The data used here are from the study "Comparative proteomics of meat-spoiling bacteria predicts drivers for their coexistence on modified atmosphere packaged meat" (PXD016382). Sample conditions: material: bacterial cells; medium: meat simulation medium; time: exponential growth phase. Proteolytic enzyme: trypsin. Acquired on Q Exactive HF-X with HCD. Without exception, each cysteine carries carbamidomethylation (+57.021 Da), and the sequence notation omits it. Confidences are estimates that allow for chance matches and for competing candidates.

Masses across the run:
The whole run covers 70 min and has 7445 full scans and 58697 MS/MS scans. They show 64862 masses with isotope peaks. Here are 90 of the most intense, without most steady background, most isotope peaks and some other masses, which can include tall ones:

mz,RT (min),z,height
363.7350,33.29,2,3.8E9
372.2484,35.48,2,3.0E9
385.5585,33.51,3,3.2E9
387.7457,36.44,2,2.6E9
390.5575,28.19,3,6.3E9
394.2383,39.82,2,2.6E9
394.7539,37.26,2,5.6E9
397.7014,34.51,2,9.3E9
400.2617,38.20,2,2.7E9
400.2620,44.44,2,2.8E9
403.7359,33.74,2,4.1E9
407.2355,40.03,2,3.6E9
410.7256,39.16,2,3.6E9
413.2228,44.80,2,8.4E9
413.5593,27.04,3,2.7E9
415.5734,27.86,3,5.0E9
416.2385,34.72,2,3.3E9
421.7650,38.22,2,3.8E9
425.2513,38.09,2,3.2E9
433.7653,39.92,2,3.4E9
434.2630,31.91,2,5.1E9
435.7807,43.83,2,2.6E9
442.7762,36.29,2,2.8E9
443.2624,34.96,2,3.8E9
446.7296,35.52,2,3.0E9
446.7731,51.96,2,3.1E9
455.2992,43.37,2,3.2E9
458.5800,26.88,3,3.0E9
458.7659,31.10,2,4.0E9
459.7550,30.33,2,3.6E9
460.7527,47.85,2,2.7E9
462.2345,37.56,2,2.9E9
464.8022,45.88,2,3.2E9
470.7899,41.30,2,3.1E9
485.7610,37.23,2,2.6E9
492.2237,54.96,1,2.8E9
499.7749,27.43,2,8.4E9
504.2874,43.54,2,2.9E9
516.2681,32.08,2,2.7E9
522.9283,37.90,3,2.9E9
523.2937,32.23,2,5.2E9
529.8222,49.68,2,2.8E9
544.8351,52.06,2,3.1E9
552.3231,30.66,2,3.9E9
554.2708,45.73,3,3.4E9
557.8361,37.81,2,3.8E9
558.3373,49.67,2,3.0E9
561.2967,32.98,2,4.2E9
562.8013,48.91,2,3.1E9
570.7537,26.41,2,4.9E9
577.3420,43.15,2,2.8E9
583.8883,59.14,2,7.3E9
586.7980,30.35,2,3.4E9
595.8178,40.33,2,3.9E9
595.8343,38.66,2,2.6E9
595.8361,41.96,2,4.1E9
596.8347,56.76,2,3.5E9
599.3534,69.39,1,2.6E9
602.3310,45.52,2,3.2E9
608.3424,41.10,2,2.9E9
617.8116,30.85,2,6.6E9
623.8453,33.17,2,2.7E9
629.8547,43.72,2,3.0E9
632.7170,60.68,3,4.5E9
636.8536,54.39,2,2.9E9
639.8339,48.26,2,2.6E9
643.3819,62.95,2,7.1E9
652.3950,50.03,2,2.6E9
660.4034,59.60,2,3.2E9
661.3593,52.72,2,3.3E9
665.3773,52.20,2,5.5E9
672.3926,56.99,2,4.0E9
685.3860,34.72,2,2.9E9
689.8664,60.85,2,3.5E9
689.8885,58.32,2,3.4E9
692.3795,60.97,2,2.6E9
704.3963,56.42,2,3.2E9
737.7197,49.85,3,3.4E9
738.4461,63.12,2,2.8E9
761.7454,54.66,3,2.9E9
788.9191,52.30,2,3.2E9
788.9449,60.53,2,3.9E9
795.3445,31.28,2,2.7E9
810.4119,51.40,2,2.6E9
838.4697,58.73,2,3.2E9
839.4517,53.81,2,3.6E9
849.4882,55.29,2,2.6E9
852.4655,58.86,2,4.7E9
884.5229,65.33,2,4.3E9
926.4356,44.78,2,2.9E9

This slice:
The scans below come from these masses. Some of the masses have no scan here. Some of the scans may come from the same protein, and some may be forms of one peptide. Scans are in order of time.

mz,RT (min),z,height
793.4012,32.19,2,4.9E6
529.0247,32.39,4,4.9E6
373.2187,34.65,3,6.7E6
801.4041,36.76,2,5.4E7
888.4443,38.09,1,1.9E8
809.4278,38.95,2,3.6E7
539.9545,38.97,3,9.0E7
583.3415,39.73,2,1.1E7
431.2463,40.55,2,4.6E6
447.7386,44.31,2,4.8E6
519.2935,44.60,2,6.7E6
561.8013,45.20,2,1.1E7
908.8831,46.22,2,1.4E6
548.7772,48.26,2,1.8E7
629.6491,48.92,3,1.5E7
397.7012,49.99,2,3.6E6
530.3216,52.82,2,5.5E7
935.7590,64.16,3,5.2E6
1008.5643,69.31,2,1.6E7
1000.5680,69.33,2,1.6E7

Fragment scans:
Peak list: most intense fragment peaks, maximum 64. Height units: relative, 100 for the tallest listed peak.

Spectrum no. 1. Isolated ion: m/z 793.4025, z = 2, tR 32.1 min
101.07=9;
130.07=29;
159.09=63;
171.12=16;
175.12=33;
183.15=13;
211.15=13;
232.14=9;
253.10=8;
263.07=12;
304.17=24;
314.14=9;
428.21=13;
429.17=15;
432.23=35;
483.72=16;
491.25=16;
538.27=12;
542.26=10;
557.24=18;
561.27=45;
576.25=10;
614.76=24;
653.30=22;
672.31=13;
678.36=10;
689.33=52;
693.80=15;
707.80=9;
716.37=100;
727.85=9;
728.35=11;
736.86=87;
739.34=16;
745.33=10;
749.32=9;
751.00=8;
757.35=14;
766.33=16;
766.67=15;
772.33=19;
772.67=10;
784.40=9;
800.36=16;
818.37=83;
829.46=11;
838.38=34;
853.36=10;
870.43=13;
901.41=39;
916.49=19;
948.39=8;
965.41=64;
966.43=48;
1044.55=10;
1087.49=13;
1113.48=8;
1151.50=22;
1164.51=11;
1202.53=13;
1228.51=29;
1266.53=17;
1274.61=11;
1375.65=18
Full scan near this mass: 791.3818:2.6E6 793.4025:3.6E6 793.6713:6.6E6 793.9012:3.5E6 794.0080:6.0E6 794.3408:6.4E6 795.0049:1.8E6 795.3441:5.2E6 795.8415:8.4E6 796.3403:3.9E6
Proposed sequence: IPTDDQSLPQSQEK
ID confidence: 0.99
Assigned peaks: 716.37: y6+, 736.86: y13++, 916.49: y8+, 1375.65: y12+, 739.34: b7-H2O+, 491.25: y4+, 429.17: int. PTDD, 757.35: b7+, 211.15: b2+, 183.15: a2+, 870.43: b8+, 1274.61: y11+, 728.35: y13-H2O++ iso1, 829.46: y7+, 1044.55: y9+, 542.26: b5+, 784.40: parent-H2O++, 314.14: int. PTD, 101.07: Q immonium, 727.85: y13-H2O++
Probably co-isolated: IGETHDGGAQM(+15.99)DWM(+15.99)EQEQER (3+, m/z 793.67): 171.12: b2+, 175.12: y1+, 304.17: y2+, 432.23: y3+, 538.27: b5+, 561.27: y4+, 653.30: b6+, 689.33: y5+, 818.37: y6+, 838.38: b9+, 965.41: y7+, 1113.48: b11+, 1151.50: y8+, 1228.51: b12+, 1266.53: y9+

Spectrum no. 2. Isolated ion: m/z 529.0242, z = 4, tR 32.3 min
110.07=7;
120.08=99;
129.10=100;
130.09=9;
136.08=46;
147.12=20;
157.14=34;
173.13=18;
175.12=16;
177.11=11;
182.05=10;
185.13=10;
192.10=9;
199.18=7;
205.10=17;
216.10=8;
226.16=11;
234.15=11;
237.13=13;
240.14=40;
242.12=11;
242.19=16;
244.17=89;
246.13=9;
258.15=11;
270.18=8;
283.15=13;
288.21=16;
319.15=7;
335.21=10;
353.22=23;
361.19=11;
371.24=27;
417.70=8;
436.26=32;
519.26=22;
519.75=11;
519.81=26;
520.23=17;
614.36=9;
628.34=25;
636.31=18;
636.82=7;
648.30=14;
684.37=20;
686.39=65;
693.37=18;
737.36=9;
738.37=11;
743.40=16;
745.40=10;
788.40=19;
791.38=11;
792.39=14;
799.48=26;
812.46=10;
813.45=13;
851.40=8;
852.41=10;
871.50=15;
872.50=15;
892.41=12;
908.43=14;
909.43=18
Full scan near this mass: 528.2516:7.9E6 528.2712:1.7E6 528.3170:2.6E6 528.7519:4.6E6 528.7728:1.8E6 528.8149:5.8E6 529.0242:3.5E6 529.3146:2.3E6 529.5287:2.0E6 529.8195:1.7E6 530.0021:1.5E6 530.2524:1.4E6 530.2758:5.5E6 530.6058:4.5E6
Proposed sequence: unassigned

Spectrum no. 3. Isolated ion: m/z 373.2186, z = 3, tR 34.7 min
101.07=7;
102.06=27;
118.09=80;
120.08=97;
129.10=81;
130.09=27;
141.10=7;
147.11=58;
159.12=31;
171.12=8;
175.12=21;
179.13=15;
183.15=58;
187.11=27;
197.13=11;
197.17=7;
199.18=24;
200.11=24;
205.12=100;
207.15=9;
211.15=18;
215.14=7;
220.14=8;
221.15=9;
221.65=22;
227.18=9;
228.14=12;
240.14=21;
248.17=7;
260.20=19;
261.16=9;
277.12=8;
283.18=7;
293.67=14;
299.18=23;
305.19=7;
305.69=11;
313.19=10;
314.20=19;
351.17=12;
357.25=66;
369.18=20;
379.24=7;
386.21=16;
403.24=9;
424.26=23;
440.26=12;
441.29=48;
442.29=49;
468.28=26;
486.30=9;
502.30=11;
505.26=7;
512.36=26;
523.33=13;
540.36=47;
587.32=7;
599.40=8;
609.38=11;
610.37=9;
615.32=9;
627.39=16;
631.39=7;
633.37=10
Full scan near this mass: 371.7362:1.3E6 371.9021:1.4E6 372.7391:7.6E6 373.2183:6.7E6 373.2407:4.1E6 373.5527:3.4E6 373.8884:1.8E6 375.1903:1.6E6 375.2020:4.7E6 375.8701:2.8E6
Proposed sequence: QKEVFEPIK
ID confidence: 0.99
Assigned peaks: 120.08: F immonium, 129.10: y1-H2O+, 357.25: y3+, 147.11: y1+, 102.06: E immonium, 130.09: y1-NH3+, 468.28: y4-H2O+, 240.14: b2-NH3+, 369.18: b3-NH3+, 260.20: y2+, 386.21: b3+, 179.13: y3++, 633.37: y5+, 486.30: y4+, 615.32: b5-NH3+, 101.07: a1+

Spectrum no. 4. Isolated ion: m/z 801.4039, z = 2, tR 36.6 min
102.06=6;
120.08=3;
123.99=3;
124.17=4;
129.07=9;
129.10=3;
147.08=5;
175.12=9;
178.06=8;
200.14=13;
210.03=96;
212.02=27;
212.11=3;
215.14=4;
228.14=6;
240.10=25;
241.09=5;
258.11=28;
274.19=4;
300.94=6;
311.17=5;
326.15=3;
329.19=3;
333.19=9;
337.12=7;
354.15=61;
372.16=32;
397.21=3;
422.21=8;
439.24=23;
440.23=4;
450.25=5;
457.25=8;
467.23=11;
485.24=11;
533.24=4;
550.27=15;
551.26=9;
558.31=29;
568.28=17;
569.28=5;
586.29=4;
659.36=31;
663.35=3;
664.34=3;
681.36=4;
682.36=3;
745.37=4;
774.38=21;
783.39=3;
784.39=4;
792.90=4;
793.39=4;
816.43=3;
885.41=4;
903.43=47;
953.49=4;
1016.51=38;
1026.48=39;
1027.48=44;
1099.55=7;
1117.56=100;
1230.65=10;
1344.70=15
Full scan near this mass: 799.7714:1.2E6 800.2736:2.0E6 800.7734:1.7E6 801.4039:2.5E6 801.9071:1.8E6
Proposed sequence: EQNITLEDTPQGTR
ID confidence: 0.99
Assigned peaks: 1117.56: y10+, 354.15: b3-H2O+, 903.43: y8+, 1027.48: b9-NH3+, 1026.48: b9-H2O+, 1016.51: y9+, 372.16: b3+, 659.36: y6+, 558.31: y5+, 258.11: b2+, 240.10: b2-H2O+, 774.38: y7+, 568.28: b5-H2O+, 1344.70: y12+, 200.14: int. NI-CO, 467.23: b4-H2O+, 485.24: b4+, 1230.65: y11+, 175.12: y1+, 333.19: y3+, 457.25: a4+, 1099.55: y10-H2O+, 228.14: int. NI, 102.06: a1+, 311.17: int. NIT-H2O, 241.09: b2-NH3+, 885.41: y8-H2O+, 215.14: int. IT, 681.36: b6-H2O+, 586.29: b5+, 329.19: int. NIT, 664.34: y12-NH3++, 682.36: b6-NH3+

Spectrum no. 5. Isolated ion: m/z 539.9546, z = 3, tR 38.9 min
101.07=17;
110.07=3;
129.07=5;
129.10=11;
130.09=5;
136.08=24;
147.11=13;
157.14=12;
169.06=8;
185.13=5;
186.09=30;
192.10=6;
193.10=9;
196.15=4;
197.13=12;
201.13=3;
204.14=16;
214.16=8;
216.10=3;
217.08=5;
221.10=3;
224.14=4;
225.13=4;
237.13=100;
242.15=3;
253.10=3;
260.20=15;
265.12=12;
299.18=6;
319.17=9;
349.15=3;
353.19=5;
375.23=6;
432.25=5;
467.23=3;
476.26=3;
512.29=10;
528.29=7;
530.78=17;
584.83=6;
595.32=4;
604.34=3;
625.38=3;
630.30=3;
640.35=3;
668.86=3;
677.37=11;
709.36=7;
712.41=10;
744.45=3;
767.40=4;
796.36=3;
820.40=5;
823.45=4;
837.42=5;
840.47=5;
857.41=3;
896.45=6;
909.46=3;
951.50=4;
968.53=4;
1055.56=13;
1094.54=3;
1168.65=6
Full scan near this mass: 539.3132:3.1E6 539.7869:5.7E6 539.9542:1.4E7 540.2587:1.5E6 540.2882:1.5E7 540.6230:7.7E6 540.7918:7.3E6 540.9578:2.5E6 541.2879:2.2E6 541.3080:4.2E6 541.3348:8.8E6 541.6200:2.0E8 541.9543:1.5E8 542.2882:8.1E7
Proposed sequence: TYGQLSQQSLHDLK
ID confidence: 0.99
Assigned peaks: 237.13: a2+, 186.09: int. GQ, 136.08: Y immonium, 101.07: Q immonium, 260.20: y2+, 1055.56: y9+, 147.11: y1+, 265.12: b2+, 129.10: y1-H2O+, 677.37: y12++, 512.29: y4+, 712.41: y6+, 193.10: int. YG-CO, 528.29: y9++, 584.83: y10++, 375.23: y3+, 1168.65: y10+, 299.18: int. GQL, 840.47: y7+, 130.09: y1-NH3+, 823.45: y7-NH3+, 968.53: y8+, 951.50: y8-NH3+, 221.10: int. YG, 349.15: int. YGQ, 216.10: int. SQ, 625.38: y5+, 476.26: y8-NH3++, 253.10: int. HD, 668.86: y12-NH3++, 201.13: int. LS, 110.07: H immonium, 640.35: y11-NH3++
Probably co-isolated: QLQNYLDGK (2+, m/z 539.79): 204.14: y2+, 242.15: b2+, 319.17: y3+, 432.25: y4+, 595.32: y5+, 709.36: y6+, 837.42: y7+

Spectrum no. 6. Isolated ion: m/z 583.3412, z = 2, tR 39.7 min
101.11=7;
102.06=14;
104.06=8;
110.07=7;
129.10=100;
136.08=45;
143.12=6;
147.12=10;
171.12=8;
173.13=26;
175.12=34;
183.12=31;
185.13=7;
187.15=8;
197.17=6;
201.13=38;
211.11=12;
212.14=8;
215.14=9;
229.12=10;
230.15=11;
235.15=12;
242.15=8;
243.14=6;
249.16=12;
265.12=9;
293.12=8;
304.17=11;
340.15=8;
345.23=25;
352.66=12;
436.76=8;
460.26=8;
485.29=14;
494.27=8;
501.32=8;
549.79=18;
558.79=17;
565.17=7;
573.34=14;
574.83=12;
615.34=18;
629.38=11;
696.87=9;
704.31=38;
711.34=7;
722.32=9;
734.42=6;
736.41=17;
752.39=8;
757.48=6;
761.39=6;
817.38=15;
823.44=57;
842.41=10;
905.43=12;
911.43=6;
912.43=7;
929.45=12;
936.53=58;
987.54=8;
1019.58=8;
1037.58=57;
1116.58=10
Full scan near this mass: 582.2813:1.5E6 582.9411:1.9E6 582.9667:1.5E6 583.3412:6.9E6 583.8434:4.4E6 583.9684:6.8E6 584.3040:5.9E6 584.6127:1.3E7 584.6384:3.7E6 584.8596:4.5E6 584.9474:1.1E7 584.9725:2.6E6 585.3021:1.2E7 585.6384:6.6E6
Proposed sequence: KTISYLDAVR
ID confidence: 0.99
Assigned peaks: 936.53: y8+, 1037.58: y9+, 823.44: y7+, 136.08: Y immonium, 175.12: y1+, 345.23: y3+, 736.41: y6+, 573.34: y5+, 574.83: parent-NH3++, 230.15: b2+, 212.14: b2-H2O+, 460.26: y4+, 101.11: a1+
Probably co-isolated: EVEYIEDDKQNVIR (3+, m/z 583.97): 229.12: b2+, 501.32: y4+, 629.38: y5+, 757.48: y6+, 987.54: y8+, 1116.58: y9+

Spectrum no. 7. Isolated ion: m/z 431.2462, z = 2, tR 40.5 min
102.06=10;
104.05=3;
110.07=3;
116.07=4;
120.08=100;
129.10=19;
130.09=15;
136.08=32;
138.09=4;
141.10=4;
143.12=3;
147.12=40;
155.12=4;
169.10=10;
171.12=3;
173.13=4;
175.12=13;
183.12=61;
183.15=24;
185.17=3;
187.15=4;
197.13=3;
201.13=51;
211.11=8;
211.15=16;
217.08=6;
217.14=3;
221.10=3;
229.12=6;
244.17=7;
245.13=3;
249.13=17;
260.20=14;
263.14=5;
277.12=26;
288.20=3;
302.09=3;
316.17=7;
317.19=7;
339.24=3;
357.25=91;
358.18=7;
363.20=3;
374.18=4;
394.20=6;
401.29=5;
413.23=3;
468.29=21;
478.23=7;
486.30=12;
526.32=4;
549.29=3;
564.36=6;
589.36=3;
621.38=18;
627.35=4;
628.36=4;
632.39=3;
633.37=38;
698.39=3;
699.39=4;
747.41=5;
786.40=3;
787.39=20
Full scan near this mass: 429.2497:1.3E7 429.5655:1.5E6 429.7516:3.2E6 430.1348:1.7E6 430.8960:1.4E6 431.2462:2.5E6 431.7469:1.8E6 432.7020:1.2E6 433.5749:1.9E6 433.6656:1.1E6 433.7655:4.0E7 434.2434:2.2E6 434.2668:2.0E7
Relative to scan 3, this peptide measures about 256.16 Da lighter. Recurring here: scan 3's y1+, y2+, y3+, y4+ and y5+.
Proposed sequence: EVFEPIK
ID confidence: 0.99
Assigned peaks: 120.08: F immonium, 357.25: y3+, 201.13: a2+, 147.12: y1+, 633.37: y5+, 277.12: int. FE, 183.15: int. PI-CO, 468.29: y4-H2O+, 129.10: y1-H2O+, 249.13: int. FE-CO, 211.15: int. PI, 130.09: y1-NH3+, 260.20: y2+, 486.30: y4+, 102.06: a1+, 211.11: b2-H2O+, 358.18: b3-H2O+, 317.19: y5++, 229.12: b2+, 374.18: int. FEP, 339.24: y3-H2O+

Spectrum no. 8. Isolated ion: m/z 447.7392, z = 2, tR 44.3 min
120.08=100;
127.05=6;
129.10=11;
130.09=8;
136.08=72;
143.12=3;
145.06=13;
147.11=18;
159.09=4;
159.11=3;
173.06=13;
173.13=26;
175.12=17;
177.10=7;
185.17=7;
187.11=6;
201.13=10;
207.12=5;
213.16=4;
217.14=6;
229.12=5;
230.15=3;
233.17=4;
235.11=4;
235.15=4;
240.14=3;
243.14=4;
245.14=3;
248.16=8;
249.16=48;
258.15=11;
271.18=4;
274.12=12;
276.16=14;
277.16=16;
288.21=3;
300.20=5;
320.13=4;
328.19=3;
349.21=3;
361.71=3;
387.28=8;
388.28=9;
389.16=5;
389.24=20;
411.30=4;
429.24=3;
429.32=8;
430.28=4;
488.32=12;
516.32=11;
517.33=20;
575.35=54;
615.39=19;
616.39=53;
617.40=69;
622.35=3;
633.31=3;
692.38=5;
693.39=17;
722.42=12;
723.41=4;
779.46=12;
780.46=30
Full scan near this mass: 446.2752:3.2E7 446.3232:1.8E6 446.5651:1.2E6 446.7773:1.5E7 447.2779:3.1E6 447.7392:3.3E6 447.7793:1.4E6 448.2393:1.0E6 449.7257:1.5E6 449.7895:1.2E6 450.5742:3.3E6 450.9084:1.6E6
Proposed sequence: DGFSVLEK
ID confidence: 0.99
Assigned peaks: 120.08: F immonium, 575.35: y5+, 389.24: y3+, 147.11: y1+, 276.16: y2+, 145.06: a2+, 173.06: b2+, 722.42: y6+, 488.32: y4+, 129.10: y1-H2O+, 258.15: y2-H2O+, 130.09: y1-NH3+, 300.20: int. SVL, 320.13: b3+, 361.71: y6++, 429.24: int. SVLE

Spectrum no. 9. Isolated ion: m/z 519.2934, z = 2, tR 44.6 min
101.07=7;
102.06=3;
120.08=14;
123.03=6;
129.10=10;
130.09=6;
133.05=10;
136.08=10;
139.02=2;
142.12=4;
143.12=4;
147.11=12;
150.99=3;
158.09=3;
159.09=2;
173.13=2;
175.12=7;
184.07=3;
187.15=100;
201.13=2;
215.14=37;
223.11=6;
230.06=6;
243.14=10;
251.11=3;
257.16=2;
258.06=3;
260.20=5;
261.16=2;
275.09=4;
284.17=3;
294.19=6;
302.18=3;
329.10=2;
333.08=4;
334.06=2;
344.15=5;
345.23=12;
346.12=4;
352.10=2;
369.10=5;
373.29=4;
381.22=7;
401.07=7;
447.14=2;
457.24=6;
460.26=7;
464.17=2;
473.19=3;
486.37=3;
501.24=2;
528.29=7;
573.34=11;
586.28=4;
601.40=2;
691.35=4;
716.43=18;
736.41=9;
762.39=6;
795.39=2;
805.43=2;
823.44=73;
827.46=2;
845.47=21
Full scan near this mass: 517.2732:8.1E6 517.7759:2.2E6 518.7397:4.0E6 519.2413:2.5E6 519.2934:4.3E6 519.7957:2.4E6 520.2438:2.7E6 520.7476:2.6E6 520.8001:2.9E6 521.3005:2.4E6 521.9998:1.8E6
Relative to scan 6, this peptide measures about 128.10 Da lighter. The peaks in common include scan 6's y1+, y3+, y4+, y5+, y6+ and y7+.
Proposed sequence: TISYLDAVR
ID confidence: 0.99
Assigned peaks: 187.15: a2+, 823.44: y7+, 215.14: b2+, 345.23: y3+, 573.34: y5+, 136.08: Y immonium, 736.41: y6+, 175.12: y1+, 460.26: y4+, 223.11: int. SY-CO, 251.11: int. SY, 284.17: b3-H2O+, 302.18: b3+, 158.09: y1-NH3+, 201.13: int. IS, 805.43: y7-H2O+, 173.13: int. IS-CO, 257.16: y2-NH3+
Probably co-isolated: CNAYFSFK (2+, m/z 518.74): 147.11: y1+, 275.09: b2+, 294.19: y2+, 346.12: b3+, 381.22: y3+, 528.29: y4+, 691.35: y5+, 762.39: y6+

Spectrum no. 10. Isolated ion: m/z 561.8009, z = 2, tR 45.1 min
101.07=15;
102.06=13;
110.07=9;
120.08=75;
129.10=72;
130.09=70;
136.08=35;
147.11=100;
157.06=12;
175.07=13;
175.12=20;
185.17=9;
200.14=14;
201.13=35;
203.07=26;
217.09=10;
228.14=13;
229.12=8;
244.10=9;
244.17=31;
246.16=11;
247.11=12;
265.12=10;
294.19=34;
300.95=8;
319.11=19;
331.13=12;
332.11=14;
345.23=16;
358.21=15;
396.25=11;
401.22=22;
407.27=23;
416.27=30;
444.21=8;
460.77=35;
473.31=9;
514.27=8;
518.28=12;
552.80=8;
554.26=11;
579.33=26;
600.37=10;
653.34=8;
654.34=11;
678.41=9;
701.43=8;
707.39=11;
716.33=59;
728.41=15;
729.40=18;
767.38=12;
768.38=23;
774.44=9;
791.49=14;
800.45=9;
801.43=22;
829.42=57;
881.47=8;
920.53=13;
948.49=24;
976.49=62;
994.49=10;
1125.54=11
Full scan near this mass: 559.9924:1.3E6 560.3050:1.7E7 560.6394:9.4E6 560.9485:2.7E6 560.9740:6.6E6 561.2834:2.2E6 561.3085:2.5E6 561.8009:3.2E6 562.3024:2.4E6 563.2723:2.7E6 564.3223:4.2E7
Proposed sequence: SDEIRDLFK
ID confidence: 0.99
Assigned peaks: 147.11: y1+, 120.08: F immonium, 129.10: y1-H2O+, 130.09: y1-NH3+, 976.49: b8+, 716.33: b6+, 829.42: b7+, 460.77: y7++, 201.13: int. DL-CO, 294.19: y2+, 203.07: b2+, 948.49: a8+, 407.27: y3+, 332.11: b3+, 791.49: y6+, 920.53: y7+, 175.07: a2+, 102.06: E immonium, 518.28: y8++, 396.25: y6++, 552.80: parent-H2O++, 514.27: int. DEIR, 229.12: int. DL
Probably co-isolated: STDHLVNLAEQINPK (3+, m/z 560.30): 244.17: y2+, 358.21: y3+, 554.26: b5+, 653.34: b6+, 728.41: y6+, 767.38: b7+

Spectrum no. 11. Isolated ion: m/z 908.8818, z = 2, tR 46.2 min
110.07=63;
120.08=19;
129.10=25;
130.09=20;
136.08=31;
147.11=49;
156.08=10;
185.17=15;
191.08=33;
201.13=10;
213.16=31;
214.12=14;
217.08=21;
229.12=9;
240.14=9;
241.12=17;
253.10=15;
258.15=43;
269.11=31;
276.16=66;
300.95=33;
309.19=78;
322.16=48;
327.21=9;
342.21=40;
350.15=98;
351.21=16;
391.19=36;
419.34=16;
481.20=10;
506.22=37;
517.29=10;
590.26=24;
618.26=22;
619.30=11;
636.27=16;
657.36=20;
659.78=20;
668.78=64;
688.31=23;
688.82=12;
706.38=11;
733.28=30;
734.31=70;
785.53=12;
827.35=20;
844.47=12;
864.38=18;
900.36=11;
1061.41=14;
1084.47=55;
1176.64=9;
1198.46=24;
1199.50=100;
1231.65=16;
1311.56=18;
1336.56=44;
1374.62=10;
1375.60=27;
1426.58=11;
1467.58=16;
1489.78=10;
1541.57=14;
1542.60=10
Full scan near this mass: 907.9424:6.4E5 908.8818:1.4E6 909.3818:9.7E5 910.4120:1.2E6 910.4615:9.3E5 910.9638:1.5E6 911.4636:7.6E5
Proposed sequence: YWMHN(+0.98)GYMNIDDEK
ID confidence: 0.99
Assigned peaks: 1199.50: y10+, 350.15: b2+, 734.31: y12++, 276.16: y2+, 668.78: y11++, 110.07: H immonium, 1084.47: y9+, 147.11: y1+, 322.16: a2+, 1336.56: y11+, 258.15: y2-H2O+, 506.22: y4+, 391.19: y3+, 269.11: int. MH, 136.08: Y immonium, 733.28: b5+, 129.10: y1-H2O+, 1198.46: b9+, 590.26: a4+, 618.26: b4+, 827.35: y13++, 130.09: y1-NH3+, 659.78: y11-H2O++, 1311.56: b10+, 864.38: y7+, 241.12: int. MH-CO, 1467.58: y12+, 253.10: int. HN(+0.98), 1541.57: b12+, 619.30: y5+, 900.36: parent-NH3++, 1426.58: b11+, 481.20: b3+, 201.13: int. ID-CO, 229.12: int. ID

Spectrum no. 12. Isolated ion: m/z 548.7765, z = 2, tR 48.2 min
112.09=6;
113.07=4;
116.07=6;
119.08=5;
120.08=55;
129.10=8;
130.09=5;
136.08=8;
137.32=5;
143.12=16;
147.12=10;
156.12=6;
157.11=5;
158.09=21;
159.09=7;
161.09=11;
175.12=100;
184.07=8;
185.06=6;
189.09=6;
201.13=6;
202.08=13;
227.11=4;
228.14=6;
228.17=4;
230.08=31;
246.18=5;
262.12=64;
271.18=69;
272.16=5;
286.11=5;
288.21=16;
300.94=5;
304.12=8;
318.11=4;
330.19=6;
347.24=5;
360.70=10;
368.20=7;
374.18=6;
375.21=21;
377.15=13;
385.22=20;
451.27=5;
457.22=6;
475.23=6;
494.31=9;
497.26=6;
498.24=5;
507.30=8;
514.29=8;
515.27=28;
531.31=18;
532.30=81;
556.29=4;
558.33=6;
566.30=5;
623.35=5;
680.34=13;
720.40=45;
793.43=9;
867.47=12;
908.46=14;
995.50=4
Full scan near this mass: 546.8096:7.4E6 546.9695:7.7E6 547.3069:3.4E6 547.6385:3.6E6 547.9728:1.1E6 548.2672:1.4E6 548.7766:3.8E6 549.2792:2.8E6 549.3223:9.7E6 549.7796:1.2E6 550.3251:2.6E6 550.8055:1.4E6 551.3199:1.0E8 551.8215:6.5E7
Proposed sequence: NDFPEFTVK
ID confidence: 0.99
Assigned peaks: 120.08: F immonium, 720.40: y6+, 230.08: b2+, 377.15: b3+, 202.08: a2+, 867.47: y7+, 147.12: y1+, 360.70: y6++, 494.31: y4+, 129.10: y1-H2O+, 475.23: int. PEFT, 374.18: int. FPE, 623.35: y5+, 347.24: y3+, 130.09: y1-NH3+, 246.18: y2+, 228.17: y2-H2O+

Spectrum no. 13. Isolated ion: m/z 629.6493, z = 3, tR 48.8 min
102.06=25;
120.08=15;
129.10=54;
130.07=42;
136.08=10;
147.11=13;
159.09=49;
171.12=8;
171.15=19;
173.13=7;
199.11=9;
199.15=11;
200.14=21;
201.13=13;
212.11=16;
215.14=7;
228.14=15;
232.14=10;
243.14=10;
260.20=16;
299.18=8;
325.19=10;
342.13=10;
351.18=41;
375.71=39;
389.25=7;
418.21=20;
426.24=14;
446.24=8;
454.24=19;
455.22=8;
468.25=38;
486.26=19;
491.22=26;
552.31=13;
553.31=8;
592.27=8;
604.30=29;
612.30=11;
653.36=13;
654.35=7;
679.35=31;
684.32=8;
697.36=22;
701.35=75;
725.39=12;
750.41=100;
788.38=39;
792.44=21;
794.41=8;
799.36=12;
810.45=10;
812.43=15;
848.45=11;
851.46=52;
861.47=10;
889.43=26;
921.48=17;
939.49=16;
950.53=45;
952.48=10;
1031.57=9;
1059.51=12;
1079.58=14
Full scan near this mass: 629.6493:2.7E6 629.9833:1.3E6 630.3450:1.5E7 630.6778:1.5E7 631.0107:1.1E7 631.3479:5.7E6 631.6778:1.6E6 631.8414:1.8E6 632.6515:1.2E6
Proposed sequence: AAKPDEISWTSPWGEGR
ID confidence: 0.99
Assigned peaks: 701.35: y6+, 159.09: W immonium, 351.18: y6++, 788.38: y7+, 604.30: y5+, 889.43: y8+, 102.06: E immonium, 418.21: y4+, 812.43: b8+, 725.39: b7+, 612.30: b6+, 232.14: y2+, 342.13: int. PDE, 455.22: int. PDEI, 794.41: b8-H2O+, 684.32: y6-NH3+

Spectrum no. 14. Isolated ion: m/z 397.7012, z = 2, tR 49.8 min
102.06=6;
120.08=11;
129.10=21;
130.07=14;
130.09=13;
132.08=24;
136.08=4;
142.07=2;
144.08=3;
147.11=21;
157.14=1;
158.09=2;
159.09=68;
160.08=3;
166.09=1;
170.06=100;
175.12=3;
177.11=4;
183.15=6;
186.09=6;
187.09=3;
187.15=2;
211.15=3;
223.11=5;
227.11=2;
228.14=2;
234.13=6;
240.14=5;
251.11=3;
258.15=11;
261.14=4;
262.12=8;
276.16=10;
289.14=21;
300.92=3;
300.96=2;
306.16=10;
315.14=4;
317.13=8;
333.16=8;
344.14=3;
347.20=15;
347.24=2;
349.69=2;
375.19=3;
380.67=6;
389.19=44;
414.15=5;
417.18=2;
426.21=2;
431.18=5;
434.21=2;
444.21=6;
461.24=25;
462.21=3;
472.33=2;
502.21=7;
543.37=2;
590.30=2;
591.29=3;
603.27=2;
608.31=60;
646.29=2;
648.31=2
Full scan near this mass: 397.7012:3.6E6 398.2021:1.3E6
Proposed sequence: unknown

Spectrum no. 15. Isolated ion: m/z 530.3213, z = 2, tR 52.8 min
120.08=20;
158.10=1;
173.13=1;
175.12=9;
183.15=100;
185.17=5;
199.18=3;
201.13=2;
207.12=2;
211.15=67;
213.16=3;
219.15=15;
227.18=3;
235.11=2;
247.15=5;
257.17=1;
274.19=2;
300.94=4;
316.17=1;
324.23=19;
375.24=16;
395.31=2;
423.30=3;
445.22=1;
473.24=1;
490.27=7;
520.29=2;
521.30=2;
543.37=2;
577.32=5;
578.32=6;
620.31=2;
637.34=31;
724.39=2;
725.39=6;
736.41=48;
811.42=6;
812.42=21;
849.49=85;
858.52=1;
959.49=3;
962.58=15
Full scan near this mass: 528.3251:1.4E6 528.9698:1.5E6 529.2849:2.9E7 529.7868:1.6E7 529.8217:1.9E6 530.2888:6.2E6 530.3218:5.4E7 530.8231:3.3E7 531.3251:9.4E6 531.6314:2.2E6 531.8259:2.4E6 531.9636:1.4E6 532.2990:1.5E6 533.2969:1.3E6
Proposed sequence: PIIVFDTVR
ID confidence: 0.99
Assigned peaks: 183.15: a2+, 849.49: y7+, 211.15: b2+, 736.41: y6+, 637.34: y5+, 120.08: F immonium, 324.23: b3+, 375.24: y3+, 962.58: y8+, 219.15: int. VF-CO, 175.12: y1+, 490.27: y4+, 247.15: int. VF, 185.17: int. IV-CO, 199.18: int. II-CO, 213.16: int. IV, 227.18: int. II, 423.30: b4+, 620.31: y5-NH3+, 395.31: a4+, 274.19: y2+, 201.13: int. TV, 473.24: y4-NH3+, 158.10: y1-NH3+, 173.13: int. TV-CO, 257.17: y2-NH3+

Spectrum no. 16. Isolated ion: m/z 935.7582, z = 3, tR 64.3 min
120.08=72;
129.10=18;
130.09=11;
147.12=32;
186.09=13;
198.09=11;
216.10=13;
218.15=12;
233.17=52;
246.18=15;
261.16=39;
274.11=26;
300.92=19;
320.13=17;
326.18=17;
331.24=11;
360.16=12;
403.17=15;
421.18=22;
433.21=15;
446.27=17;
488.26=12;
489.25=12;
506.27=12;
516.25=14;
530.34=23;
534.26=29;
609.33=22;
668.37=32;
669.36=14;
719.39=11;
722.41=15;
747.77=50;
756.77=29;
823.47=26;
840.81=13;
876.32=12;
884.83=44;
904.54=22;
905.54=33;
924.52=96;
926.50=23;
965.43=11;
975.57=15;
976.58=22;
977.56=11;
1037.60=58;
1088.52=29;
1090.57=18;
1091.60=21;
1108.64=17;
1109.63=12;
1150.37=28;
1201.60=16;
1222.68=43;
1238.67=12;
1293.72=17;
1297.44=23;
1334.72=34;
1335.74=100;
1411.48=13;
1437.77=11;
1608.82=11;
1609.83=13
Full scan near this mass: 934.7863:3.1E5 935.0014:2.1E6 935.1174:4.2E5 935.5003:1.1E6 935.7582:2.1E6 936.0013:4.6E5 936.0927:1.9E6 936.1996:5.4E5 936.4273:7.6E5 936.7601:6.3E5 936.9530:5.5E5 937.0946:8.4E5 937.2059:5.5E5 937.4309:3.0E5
Proposed sequence: DFEHEM(+15.99)DDDFNTANAITTLYDLAK
ID confidence: 0.99
Assigned peaks: 924.52: y8+, 120.08: F immonium, 1037.60: y9+, 747.77: b12-H2O++, 884.83: b15++, 1222.68: y11+, 147.12: y1+, 756.77: b12++, 1150.37: b9+, 823.47: y7+, 1297.44: b10+, 609.33: y5+, 1091.60: y10-NH3+, 129.10: y1-H2O+, 1108.64: y10+, 446.27: y4+, 1293.72: y12+, 722.41: y6+, 840.81: b14-NH3++, 216.10: int. NT, 1411.48: b11+, 186.09: int. AN, 218.15: y2+, 876.32: b15-NH3++, 198.09: int. NT-H2O, 331.24: y3+, 130.09: y1-NH3+
Probably co-isolated: IFGDTPFDAGGFIGNIVK (2+, m/z 934.50): 246.18: y2+, 261.16: b2+, 433.21: b4+, 530.34: y5+, 534.26: b5+, 904.54: y9+, 975.57: y10+, 1334.72: y13+

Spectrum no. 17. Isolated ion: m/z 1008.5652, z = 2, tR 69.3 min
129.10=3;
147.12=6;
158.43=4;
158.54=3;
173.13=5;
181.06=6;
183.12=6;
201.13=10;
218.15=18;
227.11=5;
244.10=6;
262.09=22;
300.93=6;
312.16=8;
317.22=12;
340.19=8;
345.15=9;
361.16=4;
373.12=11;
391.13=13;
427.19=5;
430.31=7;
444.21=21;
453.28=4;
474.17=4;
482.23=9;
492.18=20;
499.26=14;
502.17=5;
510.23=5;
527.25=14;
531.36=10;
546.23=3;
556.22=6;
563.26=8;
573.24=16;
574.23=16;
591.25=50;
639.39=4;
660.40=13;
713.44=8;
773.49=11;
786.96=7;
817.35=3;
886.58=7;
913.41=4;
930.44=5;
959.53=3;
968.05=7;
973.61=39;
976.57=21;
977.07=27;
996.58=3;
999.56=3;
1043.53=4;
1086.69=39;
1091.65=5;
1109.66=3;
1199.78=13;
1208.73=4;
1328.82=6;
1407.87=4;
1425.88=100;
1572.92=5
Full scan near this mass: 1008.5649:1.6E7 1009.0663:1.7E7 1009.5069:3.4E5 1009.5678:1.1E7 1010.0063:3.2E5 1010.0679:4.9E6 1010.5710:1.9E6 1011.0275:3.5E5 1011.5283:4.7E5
Proposed sequence: VTENM(+15.99)PEIISLIETLVAK
ID confidence: 0.99
Assigned peaks: 1425.88: y13+, 591.25: b5+, 973.61: y9+, 1086.69: y10+, 977.07: parent-CH4SO++ iso1, 262.09: int. NM(+15.99), 444.21: b4+, 976.57: parent-CH4SO++, 492.18: int. TENM(+15.99), 218.15: y2+, 573.24: b5-H2O+, 574.23: b5-NH3+, 527.25: b5-CH4SO+, 1199.78: y11+, 391.13: int. ENM(+15.99), 660.40: y6+, 317.22: y3+, 773.49: y7+, 373.12: int. ENM(+15.99)-H2O, 531.36: y5+, 201.13: b2+, 345.15: int. TEN, 713.44: y13++, 312.16: b3-H2O+, 340.19: int. PEI, 563.26: a5+, 786.96: y14++, 886.58: y8+, 430.31: y4+, 183.12: b2-H2O+, 1328.82: y12+, 244.10: int. EN, 147.12: y1+, 227.11: int. PE, 173.13: a2+, 427.19: b4-NH3+, 1572.92: y14+, 930.44: b8+, 453.28: int. PEII, 1043.53: b9+, 913.41: b8-NH3+, 1407.87: y13-H2O+, 999.56: parent-H2O++, 129.10: y1-H2O+, 817.35: b7+

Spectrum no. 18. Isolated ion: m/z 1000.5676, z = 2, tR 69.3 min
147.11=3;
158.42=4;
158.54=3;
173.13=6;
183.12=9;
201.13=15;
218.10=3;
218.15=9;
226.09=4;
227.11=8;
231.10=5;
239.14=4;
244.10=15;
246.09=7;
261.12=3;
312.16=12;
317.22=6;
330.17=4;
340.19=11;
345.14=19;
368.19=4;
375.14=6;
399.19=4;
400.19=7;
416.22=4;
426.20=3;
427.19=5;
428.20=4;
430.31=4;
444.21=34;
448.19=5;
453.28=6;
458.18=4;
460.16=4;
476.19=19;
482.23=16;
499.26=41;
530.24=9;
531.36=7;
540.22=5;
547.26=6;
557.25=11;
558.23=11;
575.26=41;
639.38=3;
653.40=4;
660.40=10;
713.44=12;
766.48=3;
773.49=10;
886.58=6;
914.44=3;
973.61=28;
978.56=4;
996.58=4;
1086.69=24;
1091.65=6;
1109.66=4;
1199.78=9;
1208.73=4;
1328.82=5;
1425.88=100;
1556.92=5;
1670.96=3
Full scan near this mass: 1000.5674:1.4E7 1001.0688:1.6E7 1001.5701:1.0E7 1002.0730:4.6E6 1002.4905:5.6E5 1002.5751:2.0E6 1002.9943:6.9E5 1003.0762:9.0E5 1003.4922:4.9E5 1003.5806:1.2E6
Relative to scan 17, the neutral mass is about 16.00 Da lighter. Shared peaks include that scan's y7+, y8+, y9+, y10+, y11+, y12+, y13+ and y13++. Moved by the same mass: that scan's b5+ to 575.26, b8+ to 914.44, y14+ to 1556.92.
Proposed sequence: VTENMPEIISLIETLVAK
ID confidence: 0.99
Assigned peaks: 1425.88: y13+, 575.26: b5+, 444.21: b4+, 973.61: y9+, 1086.69: y10+, 345.14: int. TEN, 476.19: int. TENM, 244.10: int. EN, 201.13: b2+, 713.44: y13++, 312.16: b3-H2O+, 558.23: b5-NH3+, 557.25: b5-H2O+, 340.19: int. PEI, 660.40: y6+, 773.49: y7+, 183.12: b2-H2O+, 1199.78: y11+, 218.15: y2+, 227.11: int. PE, 531.36: y5+, 246.09: int. NM, 317.22: y3+, 547.26: a5+, 173.13: a2+, 886.58: y8+, 375.14: int. ENM, 453.28: int. PEII, 1328.82: y12+, 1556.92: y14+, 427.19: b4-NH3+, 231.10: int. TE, 330.17: b3+, 226.09: int. EN-H2O, 416.22: a4+, 430.31: y4+, 653.40: int. PEIISL, 218.10: int. NM-CO, 914.44: b8+, 426.20: b4-H2O+, 147.11: y1+, 1670.96: y15+

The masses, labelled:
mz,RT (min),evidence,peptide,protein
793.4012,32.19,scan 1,IPTDDQSLPQSQEK,DUF1189 domain-containing protein (A0A1D2LTE8)
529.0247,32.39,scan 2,unassigned,-
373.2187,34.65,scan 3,QKEVFEPIK,cysS
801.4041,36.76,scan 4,EQNITLEDTPQGTR,cysS
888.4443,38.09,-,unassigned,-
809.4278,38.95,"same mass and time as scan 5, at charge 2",TYGQLSQQSLHDLK,cysS
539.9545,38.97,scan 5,TYGQLSQQSLHDLK,cysS
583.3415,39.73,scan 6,KTISYLDAVR,DUF1189 domain-containing protein (A0A1D2LTE8)
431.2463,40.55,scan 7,EVFEPIK,cysS
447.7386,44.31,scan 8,DGFSVLEK,DNA-binding response regulator (A0A1D2L6E0)
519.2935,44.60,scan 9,TISYLDAVR,DUF1189 domain-containing protein (A0A1D2LTE8)
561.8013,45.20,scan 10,SDEIRDLFK,cysS
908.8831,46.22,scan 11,YWMHN(+0.98)GYMNIDDEK,cysS
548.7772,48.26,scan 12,NDFPEFTVK,DUF1189 domain-containing protein (A0A1D2LTE8)
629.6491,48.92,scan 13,AAKPDEISWTSPWGEGR,cysS
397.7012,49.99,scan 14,unassigned,-
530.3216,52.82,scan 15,PIIVFDTVR,cysS
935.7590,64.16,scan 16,DFEHEM(+15.99)DDDFNTANAITTLYDLAK,cysS
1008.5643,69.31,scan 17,VTENM(+15.99)PEIISLIETLVAK,cysS
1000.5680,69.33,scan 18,VTENMPEIISLIETLVAK,cysS

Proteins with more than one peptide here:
- Scans 1, 6, 9 and 12: 4 peptides of DUF1189 domain-containing protein (CNY62_01920, A0A1D2LTE8). These scans cover residues 64-72, 198-207 and 252-265 of its 265 residues.
- Scans 3, 4, 5, 7, 10, 11, 13, 15, 16, 17 and 18: 10 peptides of Cysteine--tRNA ligase (cysS, A0A1D2LV38). These scans cover residues 12-20, 44-52, 115-132, 151-164, 186-202, 253-266, 354-377 and 446-468 of its 472 residues.